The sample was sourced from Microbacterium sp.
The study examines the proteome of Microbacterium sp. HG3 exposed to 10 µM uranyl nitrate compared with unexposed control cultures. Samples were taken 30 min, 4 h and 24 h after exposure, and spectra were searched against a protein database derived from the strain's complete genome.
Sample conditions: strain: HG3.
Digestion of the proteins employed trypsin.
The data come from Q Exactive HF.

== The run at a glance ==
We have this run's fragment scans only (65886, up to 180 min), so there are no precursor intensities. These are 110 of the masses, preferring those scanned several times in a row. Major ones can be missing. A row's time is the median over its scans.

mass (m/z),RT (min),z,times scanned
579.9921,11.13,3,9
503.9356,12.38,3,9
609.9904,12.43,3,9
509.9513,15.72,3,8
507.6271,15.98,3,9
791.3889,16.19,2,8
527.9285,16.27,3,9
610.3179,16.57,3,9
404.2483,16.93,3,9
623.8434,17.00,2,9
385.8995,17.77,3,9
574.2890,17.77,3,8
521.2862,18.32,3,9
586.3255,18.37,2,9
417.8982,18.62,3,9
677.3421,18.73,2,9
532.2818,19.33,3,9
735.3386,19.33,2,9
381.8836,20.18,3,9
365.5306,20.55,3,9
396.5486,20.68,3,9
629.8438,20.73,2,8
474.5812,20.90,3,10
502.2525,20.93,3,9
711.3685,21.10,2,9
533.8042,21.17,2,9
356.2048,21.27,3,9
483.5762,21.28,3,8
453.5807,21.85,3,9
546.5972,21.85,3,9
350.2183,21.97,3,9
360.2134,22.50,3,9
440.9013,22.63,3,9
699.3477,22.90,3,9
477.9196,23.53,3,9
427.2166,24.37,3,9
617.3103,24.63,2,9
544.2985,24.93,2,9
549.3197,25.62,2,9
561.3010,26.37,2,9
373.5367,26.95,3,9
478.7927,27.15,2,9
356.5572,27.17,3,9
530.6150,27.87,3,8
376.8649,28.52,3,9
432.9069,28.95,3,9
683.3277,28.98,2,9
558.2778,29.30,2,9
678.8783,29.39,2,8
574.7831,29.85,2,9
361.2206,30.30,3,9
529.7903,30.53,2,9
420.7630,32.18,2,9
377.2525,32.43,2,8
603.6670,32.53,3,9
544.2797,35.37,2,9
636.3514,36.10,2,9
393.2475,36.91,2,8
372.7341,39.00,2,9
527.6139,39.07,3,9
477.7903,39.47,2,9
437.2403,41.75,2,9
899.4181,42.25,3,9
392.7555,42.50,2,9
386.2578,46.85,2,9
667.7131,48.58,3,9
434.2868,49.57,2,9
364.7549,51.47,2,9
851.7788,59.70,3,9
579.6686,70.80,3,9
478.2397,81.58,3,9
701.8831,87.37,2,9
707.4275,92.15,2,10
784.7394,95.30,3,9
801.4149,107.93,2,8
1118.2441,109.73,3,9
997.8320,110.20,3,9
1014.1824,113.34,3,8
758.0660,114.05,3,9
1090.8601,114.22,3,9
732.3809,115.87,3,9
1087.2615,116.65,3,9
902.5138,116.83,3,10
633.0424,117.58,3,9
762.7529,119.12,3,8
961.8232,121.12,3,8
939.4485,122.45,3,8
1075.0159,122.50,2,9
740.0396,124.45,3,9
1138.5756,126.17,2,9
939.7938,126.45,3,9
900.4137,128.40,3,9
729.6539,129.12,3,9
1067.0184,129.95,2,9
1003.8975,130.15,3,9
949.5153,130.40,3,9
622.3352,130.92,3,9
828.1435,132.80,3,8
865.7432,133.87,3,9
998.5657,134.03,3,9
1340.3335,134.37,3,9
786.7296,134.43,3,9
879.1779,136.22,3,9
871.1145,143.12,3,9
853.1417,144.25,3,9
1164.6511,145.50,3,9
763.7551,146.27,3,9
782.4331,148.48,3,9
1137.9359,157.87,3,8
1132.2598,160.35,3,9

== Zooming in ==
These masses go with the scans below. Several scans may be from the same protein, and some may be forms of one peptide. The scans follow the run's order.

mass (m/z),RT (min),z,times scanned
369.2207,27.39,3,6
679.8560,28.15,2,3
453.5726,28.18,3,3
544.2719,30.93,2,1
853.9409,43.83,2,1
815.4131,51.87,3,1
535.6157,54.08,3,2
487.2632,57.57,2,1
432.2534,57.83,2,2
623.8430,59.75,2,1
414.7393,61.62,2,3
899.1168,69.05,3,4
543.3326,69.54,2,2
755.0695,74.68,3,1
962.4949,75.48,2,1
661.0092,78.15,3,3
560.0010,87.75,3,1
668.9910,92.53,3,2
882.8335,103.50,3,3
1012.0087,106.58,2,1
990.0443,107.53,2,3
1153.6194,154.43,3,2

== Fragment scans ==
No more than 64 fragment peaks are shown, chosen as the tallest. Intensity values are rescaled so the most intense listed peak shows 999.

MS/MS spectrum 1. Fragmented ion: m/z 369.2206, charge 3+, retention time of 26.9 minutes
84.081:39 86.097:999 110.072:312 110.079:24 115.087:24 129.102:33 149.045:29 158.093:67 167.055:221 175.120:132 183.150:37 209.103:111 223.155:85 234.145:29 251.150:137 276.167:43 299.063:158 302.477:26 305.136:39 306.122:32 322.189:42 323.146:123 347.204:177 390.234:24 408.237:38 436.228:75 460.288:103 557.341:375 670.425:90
Rank 1: LNAHLPLATR
Confidence in the match: 0.99
Source protein: Endonuclease NucS (nucS, A0AAJ5VBD1, Microbacterium maritypicum)
Fragment assignments:
imm L/I	86.10
y5	557.34
imm H	110.07
y3	347.20
HL internal	251.15
y1	175.12
NAH internal	323.15
AH internal	209.10
y4	460.29
y6	670.43
HL-CO internal	223.16
b4	436.23
y1-NH3	158.09
y2	276.17
AHL internal	322.19
a4	408.24

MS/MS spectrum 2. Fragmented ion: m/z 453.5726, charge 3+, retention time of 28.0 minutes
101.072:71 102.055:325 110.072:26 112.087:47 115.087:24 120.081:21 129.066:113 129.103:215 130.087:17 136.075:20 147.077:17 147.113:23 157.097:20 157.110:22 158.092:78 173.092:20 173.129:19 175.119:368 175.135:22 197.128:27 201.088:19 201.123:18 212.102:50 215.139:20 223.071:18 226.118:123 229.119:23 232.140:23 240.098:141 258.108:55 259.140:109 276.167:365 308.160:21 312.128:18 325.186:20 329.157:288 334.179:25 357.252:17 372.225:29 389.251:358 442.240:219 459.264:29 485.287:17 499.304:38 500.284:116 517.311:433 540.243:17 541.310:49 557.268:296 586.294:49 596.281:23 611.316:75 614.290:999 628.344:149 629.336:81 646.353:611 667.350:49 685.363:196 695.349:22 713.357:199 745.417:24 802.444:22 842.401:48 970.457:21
Rank 1: RGDIDGVEQLTR
Confidence in the match: 0.99
Source protein: Endonuclease NucS (nucS, A0AAJ5VBD1, Microbacterium maritypicum)
Fragment assignments:
b6	614.29
y5	646.35
y4	517.31
y1	175.12
y2	276.17
y3	389.25
imm E	102.06
b5	557.27
b3	329.16
b4	442.24
GV-CO internal	129.10
b7	713.36
a7	685.36
y5-H2O	628.34
EQ-H2O internal	240.10
y4-NH3	500.28
y2-NH3	259.14
y1-NH3	158.09
imm Q	101.07
EQ internal	258.11
a6	586.29
b8	842.40
imm R-NH3	112.09
y4-H2O	499.30
y3-NH3	372.23
LT-H2O internal	197.13
y6	745.42
b6-H2O	596.28
DI internal	229.12
y1-H2O	157.11
y7	802.44
b7-H2O	695.35
b9	970.46
GV internal	157.10
LT internal	215.14
DI-CO internal	201.12
b3-NH3	312.13
b5-NH3	540.24

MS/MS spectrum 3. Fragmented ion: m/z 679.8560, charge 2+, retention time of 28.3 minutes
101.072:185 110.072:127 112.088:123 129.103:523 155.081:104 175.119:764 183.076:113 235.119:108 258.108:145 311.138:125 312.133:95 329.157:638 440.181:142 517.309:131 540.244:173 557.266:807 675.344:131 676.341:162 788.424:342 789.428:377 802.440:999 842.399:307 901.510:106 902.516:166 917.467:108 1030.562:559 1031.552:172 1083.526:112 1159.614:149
Same neutral mass as scan 2, in a different charge state and at about the same time. The peaks in common include scan 2's b3, b5, b8, y1, y4 and y7.
Rank 1: RGDIDGVEQLTR
Confidence in the match: 0.99
Source protein: Endonuclease NucS (nucS, A0AAJ5VBD1, Microbacterium maritypicum)
Fragment assignments:
y7	802.44
b5	557.27
y1	175.12
b3	329.16
b8	842.40
imm Q	101.07
b5-NH3	540.24
EQ internal	258.11
y4	517.31
imm R-NH3	112.09
y8	917.47
b3-NH3	312.13

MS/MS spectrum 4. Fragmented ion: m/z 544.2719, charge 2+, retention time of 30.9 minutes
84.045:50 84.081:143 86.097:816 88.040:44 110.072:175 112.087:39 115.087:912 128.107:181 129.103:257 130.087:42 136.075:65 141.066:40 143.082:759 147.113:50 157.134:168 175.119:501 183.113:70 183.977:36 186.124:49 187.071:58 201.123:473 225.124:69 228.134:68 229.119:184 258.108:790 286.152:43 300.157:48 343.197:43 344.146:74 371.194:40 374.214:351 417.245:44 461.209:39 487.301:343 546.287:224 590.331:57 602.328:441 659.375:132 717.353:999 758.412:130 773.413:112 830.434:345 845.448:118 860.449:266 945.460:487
Rank 1: AADLDDIAQR
Confidence in the match: 0.99
Source protein: Phosphoenolpyruvate-protein phosphotransferase (ptsP, A0AAJ5VDB5, Microbacterium maritypicum)
Fragment assignments:
y6	717.35
a2	115.09
imm L/I	86.10
b3	258.11
b2	143.08
y1	175.12
y8	945.46
DL-CO internal	201.12
y5	602.33
y3	374.21
y7	830.43
y4	487.30
DL internal	229.12
DLD internal	344.15
AD internal	187.07
imm Q-NH3	84.05
ADL internal	300.16
imm D	88.04
y2-NH3	286.15
a4	343.20
b4	371.19
imm R-NH3	112.09
Probable second peptide in the scan: AGVSNIEIER (2+), giving b3 228.13, y3 417.25, y4 546.29, y5 659.38, y6 773.41, y7 860.45

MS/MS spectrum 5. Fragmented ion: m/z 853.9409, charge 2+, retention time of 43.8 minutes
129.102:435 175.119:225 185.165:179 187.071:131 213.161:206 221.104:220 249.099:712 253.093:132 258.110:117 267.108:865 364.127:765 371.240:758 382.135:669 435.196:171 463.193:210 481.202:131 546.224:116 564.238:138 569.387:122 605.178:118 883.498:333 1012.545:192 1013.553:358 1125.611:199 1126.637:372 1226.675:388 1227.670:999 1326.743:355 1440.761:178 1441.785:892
Rank 1: EHDVTLEANEVVPVR
Confidence in the match: 0.99
Fragment assignments:
b2	267.11
b3-H2O	364.13
y3	371.24
b2-H2O	249.10
b3	382.14
y11	1226.68
y8	883.50
y1	175.12
b4-H2O	463.19
y10	1125.61
y9	1012.55
y13	1440.76
b5-H2O	564.24
HD internal	253.09
b4	481.20

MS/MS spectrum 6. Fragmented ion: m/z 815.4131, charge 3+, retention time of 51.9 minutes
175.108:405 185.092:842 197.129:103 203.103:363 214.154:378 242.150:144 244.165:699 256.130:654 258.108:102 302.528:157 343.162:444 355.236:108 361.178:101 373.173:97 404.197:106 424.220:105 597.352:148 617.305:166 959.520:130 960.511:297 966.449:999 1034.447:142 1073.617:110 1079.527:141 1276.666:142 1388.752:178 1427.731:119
Rank 1: TTASVDAALTSPLHLPHDAAAC(cam)PK
Confidence in the match: 0.90
Fragment assignments:
y9	966.45
b2-H2O	185.09
y2	244.17
b3-H2O	256.13
b4-H2O	343.16
a2	175.11
b2	203.10
y6	617.31
y10	1079.53
y3	404.20
DAA internal	258.11
b4	361.18
ASVD internal	373.17

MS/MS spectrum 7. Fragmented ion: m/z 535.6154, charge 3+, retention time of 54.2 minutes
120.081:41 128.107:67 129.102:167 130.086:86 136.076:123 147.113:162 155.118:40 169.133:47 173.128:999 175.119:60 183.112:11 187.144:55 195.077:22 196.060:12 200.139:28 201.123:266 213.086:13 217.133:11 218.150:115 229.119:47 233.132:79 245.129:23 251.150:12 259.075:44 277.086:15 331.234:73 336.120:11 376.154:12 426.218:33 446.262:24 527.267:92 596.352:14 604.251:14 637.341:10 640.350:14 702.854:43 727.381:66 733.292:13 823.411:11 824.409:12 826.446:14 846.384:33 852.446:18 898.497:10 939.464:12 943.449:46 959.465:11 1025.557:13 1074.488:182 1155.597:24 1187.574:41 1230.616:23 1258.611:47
Rank 1: TVMSGRGDELLDLAK
Confidence in the match: 0.90
Source protein: Pyruvate dehydrogenase [ubiquinone] (poxB, A0A4Y4B5I4, Microbacterium maritypicum)
Fragment assignments:
a2	173.13
b2	201.12
y1-H2O	129.10
y1	147.11
y2	218.15
y1-NH3	130.09
y3	331.23
LD internal	229.12
y13 2+	702.85
y2-H2O	200.14
y4	446.26
b2-H2O	183.11
y8-H2O	898.50
y12 2+	637.34

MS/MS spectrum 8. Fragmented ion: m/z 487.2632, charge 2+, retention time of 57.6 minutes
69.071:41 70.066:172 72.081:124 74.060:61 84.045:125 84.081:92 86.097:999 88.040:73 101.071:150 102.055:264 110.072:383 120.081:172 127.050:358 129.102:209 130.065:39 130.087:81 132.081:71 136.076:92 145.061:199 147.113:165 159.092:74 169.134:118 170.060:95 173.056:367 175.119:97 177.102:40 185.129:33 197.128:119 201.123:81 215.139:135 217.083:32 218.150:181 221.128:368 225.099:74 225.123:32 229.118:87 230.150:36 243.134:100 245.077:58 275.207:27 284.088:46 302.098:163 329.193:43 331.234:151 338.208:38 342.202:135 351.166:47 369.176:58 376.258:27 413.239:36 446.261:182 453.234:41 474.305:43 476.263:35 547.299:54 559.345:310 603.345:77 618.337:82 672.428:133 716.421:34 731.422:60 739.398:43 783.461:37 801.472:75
Compared with scan 7, the neutral mass is about 631.31 Da lighter. Shared peaks include that scan's y1, y2, y3 and y4.
Rank 1: GDELLDLAK
Confidence in the match: 0.99
Source protein: Pyruvate dehydrogenase [ubiquinone] (poxB, A0A4Y4B5I4, Microbacterium maritypicum)
Fragment assignments:
imm L/I	86.10
b2	173.06
y5	559.35
imm E	102.06
y1-H2O	129.10
a2	145.06
y4	446.26
y2	218.15
y1	147.11
b3	302.10
y3	331.23
LLD internal	342.20
y6	672.43
imm E-H2O	84.05
imm K-NH3	84.08
y1-NH3	130.09
y2-NH3	201.12
y7	801.47
imm D	88.04
b3-H2O	284.09
y7-H2O	783.46
LDLA internal	413.24

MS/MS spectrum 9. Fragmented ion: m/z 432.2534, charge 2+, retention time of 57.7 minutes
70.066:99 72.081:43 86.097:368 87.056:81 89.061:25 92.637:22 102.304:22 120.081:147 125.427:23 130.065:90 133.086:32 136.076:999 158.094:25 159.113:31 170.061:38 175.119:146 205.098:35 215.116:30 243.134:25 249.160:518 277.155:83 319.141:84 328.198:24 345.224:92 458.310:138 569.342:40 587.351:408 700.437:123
Rank 1: YLELLGR
Confidence in the match: 0.99
Source protein: Endonuclease NucS (nucS, A0AAJ5VBD1, Microbacterium maritypicum)
Fragment assignments:
imm Y	136.08
a2	249.16
y5	587.35
imm L/I	86.10
y1	175.12
y4	458.31
y6	700.44
y3	345.22
b2	277.16
y5-H2O	569.34
y2-NH3	215.12
y1-NH3	158.09
LE internal	243.13
y3-NH3	328.20

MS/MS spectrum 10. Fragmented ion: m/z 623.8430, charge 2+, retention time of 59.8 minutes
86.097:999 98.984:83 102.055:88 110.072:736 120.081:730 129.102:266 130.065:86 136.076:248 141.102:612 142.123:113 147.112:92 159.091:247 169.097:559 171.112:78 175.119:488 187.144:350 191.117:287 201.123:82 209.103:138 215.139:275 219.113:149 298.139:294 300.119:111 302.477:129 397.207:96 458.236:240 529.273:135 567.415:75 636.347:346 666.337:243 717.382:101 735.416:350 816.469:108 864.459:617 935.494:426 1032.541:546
Rank 1: ITPAEVNAYLR
Confidence in the match: 0.50
Also possible: LTPAEVNAYLR (prob. 0.50)
Source protein: DNA topoisomerase (F6W70_07360, A0AAD3ZZY0, Microbacterium maritypicum)
Fragment assignments (first sequence):
imm L/I	86.10
y7	864.46
PA-CO internal	141.10
PA internal	169.10
y9	1032.54
y1	175.12
y8	935.49
a2	187.14
y6	735.42
y5	636.35
PAE internal	298.14
b2	215.14
imm Y	136.08
PAEV internal	397.21
imm E	102.06

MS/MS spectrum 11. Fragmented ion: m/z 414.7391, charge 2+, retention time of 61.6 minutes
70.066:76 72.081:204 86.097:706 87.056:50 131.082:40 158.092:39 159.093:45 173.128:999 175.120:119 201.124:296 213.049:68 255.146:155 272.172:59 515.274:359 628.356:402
Rank 1: SLLGWPR
Confidence in the match: 0.99
Fragment assignments:
a2	173.13
imm L/I	86.10
y5	628.36
y4	515.27
b2	201.12
y2-NH3	255.15
y1	175.12
imm P	70.07
y2	272.17
imm W	159.09
y1-NH3	158.09

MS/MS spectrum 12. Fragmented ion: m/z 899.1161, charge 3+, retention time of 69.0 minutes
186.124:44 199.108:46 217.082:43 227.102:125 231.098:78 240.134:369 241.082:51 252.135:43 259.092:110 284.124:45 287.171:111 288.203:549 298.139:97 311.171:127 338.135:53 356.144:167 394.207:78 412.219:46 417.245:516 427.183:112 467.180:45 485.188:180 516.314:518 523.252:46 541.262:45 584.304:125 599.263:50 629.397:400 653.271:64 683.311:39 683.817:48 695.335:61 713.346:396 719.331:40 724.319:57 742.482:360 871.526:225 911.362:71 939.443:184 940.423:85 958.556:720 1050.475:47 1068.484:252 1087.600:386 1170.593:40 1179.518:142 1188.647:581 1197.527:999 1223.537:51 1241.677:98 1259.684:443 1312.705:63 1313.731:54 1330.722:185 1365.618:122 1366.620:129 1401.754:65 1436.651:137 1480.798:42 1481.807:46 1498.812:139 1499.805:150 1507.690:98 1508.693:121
Rank 1: KGTPAEEPEEEPAAATESELLVEIR
Confidence in the match: 0.99
Fragment assignments:
b11	1197.53
y8	958.56
y10	1188.65
y2	288.20
y4	516.31
y3	417.25
y11	1259.68
y5	629.40
b7	713.35
y9	1087.60
PAA internal	240.13
y6	742.48
b10	1068.48
y7	871.53
y12	1330.72
b9	939.44
EEPE internal	485.19
EEP internal	356.14
y14 M+1	1499.81
b11-H2O	1179.52
y14	1498.81
b14	1436.65
b13 M+1	1366.62
PAAA internal	311.17
EP internal	227.10
b6	584.30
b13	1365.62
b15 M+1	1508.69
PAEE internal	427.18
b3	287.17
EE internal	259.09
y11-H2O	1241.68
b15	1507.69
PAE internal	298.14
TE internal	231.10
y13	1401.75
y12-H2O	1312.71
b7-H2O	695.34
EEP-H2O internal	338.14
EE-H2O internal	241.08
b11 2+	599.26
b13 2+ M+1	683.82
b10-H2O	1050.48
PAAAT internal	412.22
y14-H2O M+1	1481.81
TP internal	199.11
PAAATE internal	541.26
b2	186.12
ES internal	217.08
y14-H2O	1480.80
b13 2+	683.31

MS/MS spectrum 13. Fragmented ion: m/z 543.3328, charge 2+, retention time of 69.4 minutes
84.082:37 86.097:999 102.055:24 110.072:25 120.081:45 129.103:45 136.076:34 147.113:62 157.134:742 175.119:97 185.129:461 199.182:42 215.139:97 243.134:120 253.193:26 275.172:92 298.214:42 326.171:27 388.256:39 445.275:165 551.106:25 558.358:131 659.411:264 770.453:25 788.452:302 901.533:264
Rank 1: ALLETLGLGAK
Confidence in the match: 0.99
Fragment assignments:
imm L/I	86.10
a2	157.13
b2	185.13
y8	788.45
y7	659.41
y9	901.53
y5	445.28
y6	558.36
LE internal	243.13
TL internal	215.14
y3	275.17
y1	147.11
y1-H2O	129.10
b3	298.21
y4	388.26
imm K-NH3	84.08
y8-H2O	770.45
imm E	102.06

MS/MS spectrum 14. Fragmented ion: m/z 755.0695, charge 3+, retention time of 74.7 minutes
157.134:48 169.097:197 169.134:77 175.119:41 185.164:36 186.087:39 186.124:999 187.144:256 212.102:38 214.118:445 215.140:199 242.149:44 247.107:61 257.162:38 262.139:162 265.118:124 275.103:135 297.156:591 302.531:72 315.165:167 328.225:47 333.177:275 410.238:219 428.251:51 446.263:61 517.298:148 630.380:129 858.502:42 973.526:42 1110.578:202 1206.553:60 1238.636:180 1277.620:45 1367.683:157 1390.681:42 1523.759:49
Rank 1: NVTILAGAGVEGAHDEVIALADK
Confidence in the match: 0.99
Source protein: Pyruvate dehydrogenase [ubiquinone] (poxB, A0A4Y4B5I4, Microbacterium maritypicum)
Fragment assignments:
a2	186.12
b3-H2O	297.16
b2	214.12
y3	333.18
TI-CO internal	187.14
b4-H2O	410.24
y10	1110.58
TI internal	215.14
y12	1238.64
b3	315.17
y2	262.14
y13	1367.68
y5	517.30
y6	630.38
y4	446.26
b4	428.25
y15	1523.76
TIL internal	328.23
LAG internal	242.15
y9	973.53
y8	858.50
GAG internal	186.09

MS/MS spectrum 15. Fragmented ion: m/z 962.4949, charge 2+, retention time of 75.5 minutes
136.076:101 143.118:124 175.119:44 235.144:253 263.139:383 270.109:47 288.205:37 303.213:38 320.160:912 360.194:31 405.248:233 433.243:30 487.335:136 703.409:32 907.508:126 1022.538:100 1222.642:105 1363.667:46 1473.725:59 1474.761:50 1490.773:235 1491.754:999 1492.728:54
Rank 1: VYGIPGDSLN(deam)GFTDALRK
Confidence in the match: 0.65
Also possible: VYGLPGDSLN(deam)GFTDALRK (prob. 0.30)
Source protein: Pyruvate dehydrogenase [ubiquinone] (poxB, A0A4Y4B5I4, Microbacterium maritypicum)
Fragment assignments (first sequence):
y14	1491.75
b3	320.16
b2	263.14
a2	235.14
a4	405.25
y4	487.34
y8	907.51
y11	1222.64
imm Y	136.08
y9	1022.54
y14-H2O	1473.73
PGD internal	270.11
y2	303.21
y6	703.41
b4	433.24

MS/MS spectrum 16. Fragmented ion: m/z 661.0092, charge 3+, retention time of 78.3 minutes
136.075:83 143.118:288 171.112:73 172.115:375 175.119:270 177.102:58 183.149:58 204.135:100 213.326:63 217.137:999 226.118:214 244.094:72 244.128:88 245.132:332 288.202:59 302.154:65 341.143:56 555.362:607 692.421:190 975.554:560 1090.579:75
Rank 1: MLGSVAGFQDPWHPAVLR
Confidence in the match: 0.90
Source protein: Phosphoenolpyruvate-protein phosphotransferase (ptsP, A0AAJ5VDB5, Microbacterium maritypicum)
Fragment assignments:
a2	217.14
y5	555.36
y8	975.55
b2	245.13
LG-CO internal	143.12
y1	175.12
GSV-H2O internal	226.12
y6	692.42
GSV internal	244.13
y9	1090.58
LG internal	171.11
QD internal	244.09
b3	302.15
y2	288.20
QDP internal	341.14

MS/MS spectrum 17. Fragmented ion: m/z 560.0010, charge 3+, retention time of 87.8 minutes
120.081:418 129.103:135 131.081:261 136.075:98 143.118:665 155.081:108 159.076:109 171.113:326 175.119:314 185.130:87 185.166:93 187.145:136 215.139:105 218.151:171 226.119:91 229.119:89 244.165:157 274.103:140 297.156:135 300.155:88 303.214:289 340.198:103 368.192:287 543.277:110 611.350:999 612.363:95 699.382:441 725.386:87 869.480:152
Rank 1: AVELLALVGIPSPDKR
Confidence in the match: 0.90
Fragment assignments:
a2	143.12
y6	699.38
b2	171.11
y1	175.12
y2	303.21
y8	869.48
b3	300.16

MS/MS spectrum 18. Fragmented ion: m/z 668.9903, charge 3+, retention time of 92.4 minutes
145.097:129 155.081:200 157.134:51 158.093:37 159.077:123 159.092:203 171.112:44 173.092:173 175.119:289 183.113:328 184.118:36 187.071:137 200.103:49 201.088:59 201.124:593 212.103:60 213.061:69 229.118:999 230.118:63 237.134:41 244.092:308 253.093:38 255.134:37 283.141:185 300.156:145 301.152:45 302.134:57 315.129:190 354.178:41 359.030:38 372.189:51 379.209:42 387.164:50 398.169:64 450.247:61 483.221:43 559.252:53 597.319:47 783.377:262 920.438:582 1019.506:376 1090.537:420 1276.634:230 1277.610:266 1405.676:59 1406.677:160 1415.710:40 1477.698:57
Rank 1: IDAGATAEWAVHDAFAGFR
Confidence in the match: 0.50
Also possible: LDAGATAEWAVHDAFAGFR (prob. 0.50)
Source protein: Phosphoenolpyruvate-protein phosphotransferase (ptsP, A0AAJ5VDB5, Microbacterium maritypicum)
Fragment assignments (first sequence):
b2	229.12
a2	201.12
y8	920.44
y10	1090.54
y9	1019.51
DAG internal	244.09
y1	175.12
y7	783.38
y11	1276.63
imm W	159.09
AT-H2O internal	155.08
DAGA internal	315.13
AT internal	173.09
b3	300.16
DA internal	187.07
AT-CO internal	145.10
DA-CO internal	159.08
y4	450.25
y12	1405.68
AE internal	201.09
TAE internal	302.13
AEW internal	387.16
AGA internal	200.10
y5	597.32
AGAT internal	301.15
AV internal	171.11
y3	379.21
VH internal	237.13
HD internal	253.09
y1-NH3	158.09

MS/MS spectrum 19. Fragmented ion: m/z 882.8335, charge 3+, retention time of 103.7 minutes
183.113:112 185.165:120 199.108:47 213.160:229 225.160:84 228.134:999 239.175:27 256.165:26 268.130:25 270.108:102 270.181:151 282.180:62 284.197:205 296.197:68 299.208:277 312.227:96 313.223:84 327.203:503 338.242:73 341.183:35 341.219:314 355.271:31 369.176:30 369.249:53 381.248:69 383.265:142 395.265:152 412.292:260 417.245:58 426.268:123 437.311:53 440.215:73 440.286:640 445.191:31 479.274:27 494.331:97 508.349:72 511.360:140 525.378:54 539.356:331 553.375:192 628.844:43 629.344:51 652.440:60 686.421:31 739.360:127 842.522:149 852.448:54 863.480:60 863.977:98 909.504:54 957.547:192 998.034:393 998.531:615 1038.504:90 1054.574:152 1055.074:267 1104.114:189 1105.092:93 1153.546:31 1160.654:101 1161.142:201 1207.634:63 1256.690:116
Rank 1: GVAVLVIPGDVALADIADDRAVVIER
Confidence in the match: 0.90
Source protein: Pyruvate dehydrogenase [ubiquinone] (poxB, A0A4Y4B5I4, Microbacterium maritypicum)
Fragment assignments:
b3	228.13
b5	440.29
y19 2+ M+1	998.53
b4	327.20
y19 2+	998.03
b6	539.36
a4	299.21
y20 2+ M+1	1055.07
a5	412.29
VL internal	213.16
AVL internal	284.20
y8	957.55
y21 2+	1104.11
y20 2+	1054.57
VAV internal	270.18
y7	842.52
VAVL internal	383.27
a6	511.36
VL-CO internal	185.17
y11	1256.69
PGD internal	270.11
y22 2+	1160.65
y16 2+ M+1	863.98
VLV internal	312.23
PGDVA internal	440.22
b7	652.44
y16 2+	863.48
y3	417.25
y6	686.42
PGDV internal	369.18
y8 2+	479.27
ALA internal	256.17

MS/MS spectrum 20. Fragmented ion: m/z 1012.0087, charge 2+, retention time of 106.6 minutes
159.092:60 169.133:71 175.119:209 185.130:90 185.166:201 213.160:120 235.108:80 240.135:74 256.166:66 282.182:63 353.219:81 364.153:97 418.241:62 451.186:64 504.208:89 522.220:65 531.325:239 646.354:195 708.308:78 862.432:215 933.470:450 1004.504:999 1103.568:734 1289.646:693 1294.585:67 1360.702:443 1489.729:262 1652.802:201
Rank 1: IVSAYEAWVAATDDLATAR
Confidence in the match: 0.99
Fragment assignments:
y10	1004.50
y11	1103.57
y12	1289.65
y9	933.47
y13	1360.70
y14	1489.73
y5	531.33
y8	862.43
y1	175.12
a2	185.17
y15	1652.80
y6	646.35
b2	213.16
AYE internal	364.15
LA internal	185.13
b4-H2O	353.22
AY internal	235.11
SAYE internal	451.19
b3-H2O	282.18
y4	418.24
imm W	159.09

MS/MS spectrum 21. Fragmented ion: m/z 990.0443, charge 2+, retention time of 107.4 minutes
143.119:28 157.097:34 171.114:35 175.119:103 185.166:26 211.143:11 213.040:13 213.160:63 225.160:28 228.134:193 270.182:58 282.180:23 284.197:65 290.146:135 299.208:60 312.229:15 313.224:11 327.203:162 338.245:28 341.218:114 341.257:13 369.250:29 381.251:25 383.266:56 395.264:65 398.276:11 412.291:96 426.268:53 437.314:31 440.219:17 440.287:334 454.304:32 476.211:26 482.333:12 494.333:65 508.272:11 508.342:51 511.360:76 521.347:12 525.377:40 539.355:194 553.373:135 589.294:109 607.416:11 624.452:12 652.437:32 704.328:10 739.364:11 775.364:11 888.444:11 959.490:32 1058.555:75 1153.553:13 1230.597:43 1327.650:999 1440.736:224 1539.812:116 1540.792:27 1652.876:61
Compared with scan 19, this peptide measures about 667.40 Da lighter. Shared peaks include that scan's b3, b4, b5, b6 and b7. Moved by the same mass: scan 19's y7 to 175.12 (y1 here), y8 to 290.15 (y2 here), y11 to 589.29 (y5 here).
Rank 1: GVAVLVIPGDVALADIADDR
Confidence in the match: 0.99
Source protein: Pyruvate dehydrogenase [ubiquinone] (poxB, A0A4Y4B5I4, Microbacterium maritypicum)
Fragment assignments:
y13	1327.65
b5	440.29
y14	1440.74
b6	539.36
b3	228.13
b4	327.20
y2	290.15
y15	1539.81
y5	589.29
y1	175.12
a5	412.29
a6	511.36
y10	1058.56
AVL internal	284.20
VL internal	213.16
y16	1652.88
a4	299.21
VAV internal	270.18
VAVL internal	383.27
y12	1230.60
VA internal	171.11
b2	157.10
b7	652.44
VA-CO internal	143.12
VL-CO internal	185.17
y4	476.21
VLV internal	312.23
b6-H2O	521.35
y7	775.36
y8	888.44
IP internal	211.14
y6	704.33

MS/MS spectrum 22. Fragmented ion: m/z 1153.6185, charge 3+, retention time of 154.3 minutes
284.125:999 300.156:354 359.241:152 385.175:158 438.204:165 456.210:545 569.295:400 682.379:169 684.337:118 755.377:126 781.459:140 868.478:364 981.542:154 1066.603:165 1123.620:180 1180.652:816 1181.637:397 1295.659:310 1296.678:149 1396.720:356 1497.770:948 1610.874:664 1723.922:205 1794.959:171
Rank 1: DLAPADTALLDLDQVLALITTDGGPTSHTAILAR
Confidence in the match: 0.90
Source protein: Phosphoenolpyruvate-protein phosphotransferase (ptsP, A0AAJ5VDB5, Microbacterium maritypicum)
Fragment assignments:
PAD internal	284.13
y15	1497.77
y12	1180.65
y16	1610.87
PADTA internal	456.21
PADTAL internal	569.30
y14	1396.72
b3	300.16
y13	1295.66
y17	1723.92
y11	1123.62
y18	1794.96
y10	1066.60
PADT internal	385.18
b10	981.54
y3	359.24
y7	781.46

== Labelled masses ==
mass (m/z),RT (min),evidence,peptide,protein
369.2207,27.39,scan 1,LNAHLPLATR,nucS
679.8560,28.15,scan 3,RGDIDGVEQLTR,nucS
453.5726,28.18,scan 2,RGDIDGVEQLTR,nucS
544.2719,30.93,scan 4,AADLDDIAQR,ptsP
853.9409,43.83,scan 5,EHDVTLEANEVVPVR,-
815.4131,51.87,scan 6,TTASVDAALTSPLHLPHDAAAC(cam)PK,-
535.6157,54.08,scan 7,TVMSGRGDELLDLAK,poxB
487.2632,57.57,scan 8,GDELLDLAK,poxB
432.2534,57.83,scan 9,YLELLGR,nucS
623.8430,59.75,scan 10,ITPAEVNAYLR (I or L uncertain),DNA topoisomerase (A0AAD3ZZY0)
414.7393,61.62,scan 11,SLLGWPR,-
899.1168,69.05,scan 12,KGTPAEEPEEEPAAATESELLVEIR,-
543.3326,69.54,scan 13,ALLETLGLGAK,-
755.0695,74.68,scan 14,NVTILAGAGVEGAHDEVIALADK,poxB
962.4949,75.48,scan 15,VYGIPGDSLN(deam)GFTDALRK (I or L uncertain),poxB
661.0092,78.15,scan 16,MLGSVAGFQDPWHPAVLR,ptsP
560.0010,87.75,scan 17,AVELLALVGIPSPDKR,-
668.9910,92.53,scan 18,IDAGATAEWAVHDAFAGFR (I or L uncertain),ptsP
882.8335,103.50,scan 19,GVAVLVIPGDVALADIADDRAVVIER,poxB
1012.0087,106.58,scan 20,IVSAYEAWVAATDDLATAR,-
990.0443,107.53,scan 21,GVAVLVIPGDVALADIADDR,poxB
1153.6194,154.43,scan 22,DLAPADTALLDLDQVLALITTDGGPTSHTAILAR,ptsP

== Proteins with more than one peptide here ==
- Scans 1, 2, 3 and 9: 3 peptides of Endonuclease NucS (nucS, A0AAJ5VBD1, Microbacterium maritypicum). These scans cover residues 16-25 and 163-181 of its 231 residues.
- Scans 4, 16, 18 and 22: 4 peptides of Phosphoenolpyruvate-protein phosphotransferase (ptsP, A0AAJ5VDB5, Microbacterium maritypicum). These scans cover residues 90-108, 122-131, 157-190 and 446-463 of its 561 residues.
- Scans 7, 8, 14, 15, 19 and 21: 6 peptides of Pyruvate dehydrogenase [ubiquinone] (poxB, A0A4Y4B5I4, Microbacterium maritypicum). These scans cover residues 20-37, 152-177, 201-223 and 553-567 of its 574 residues.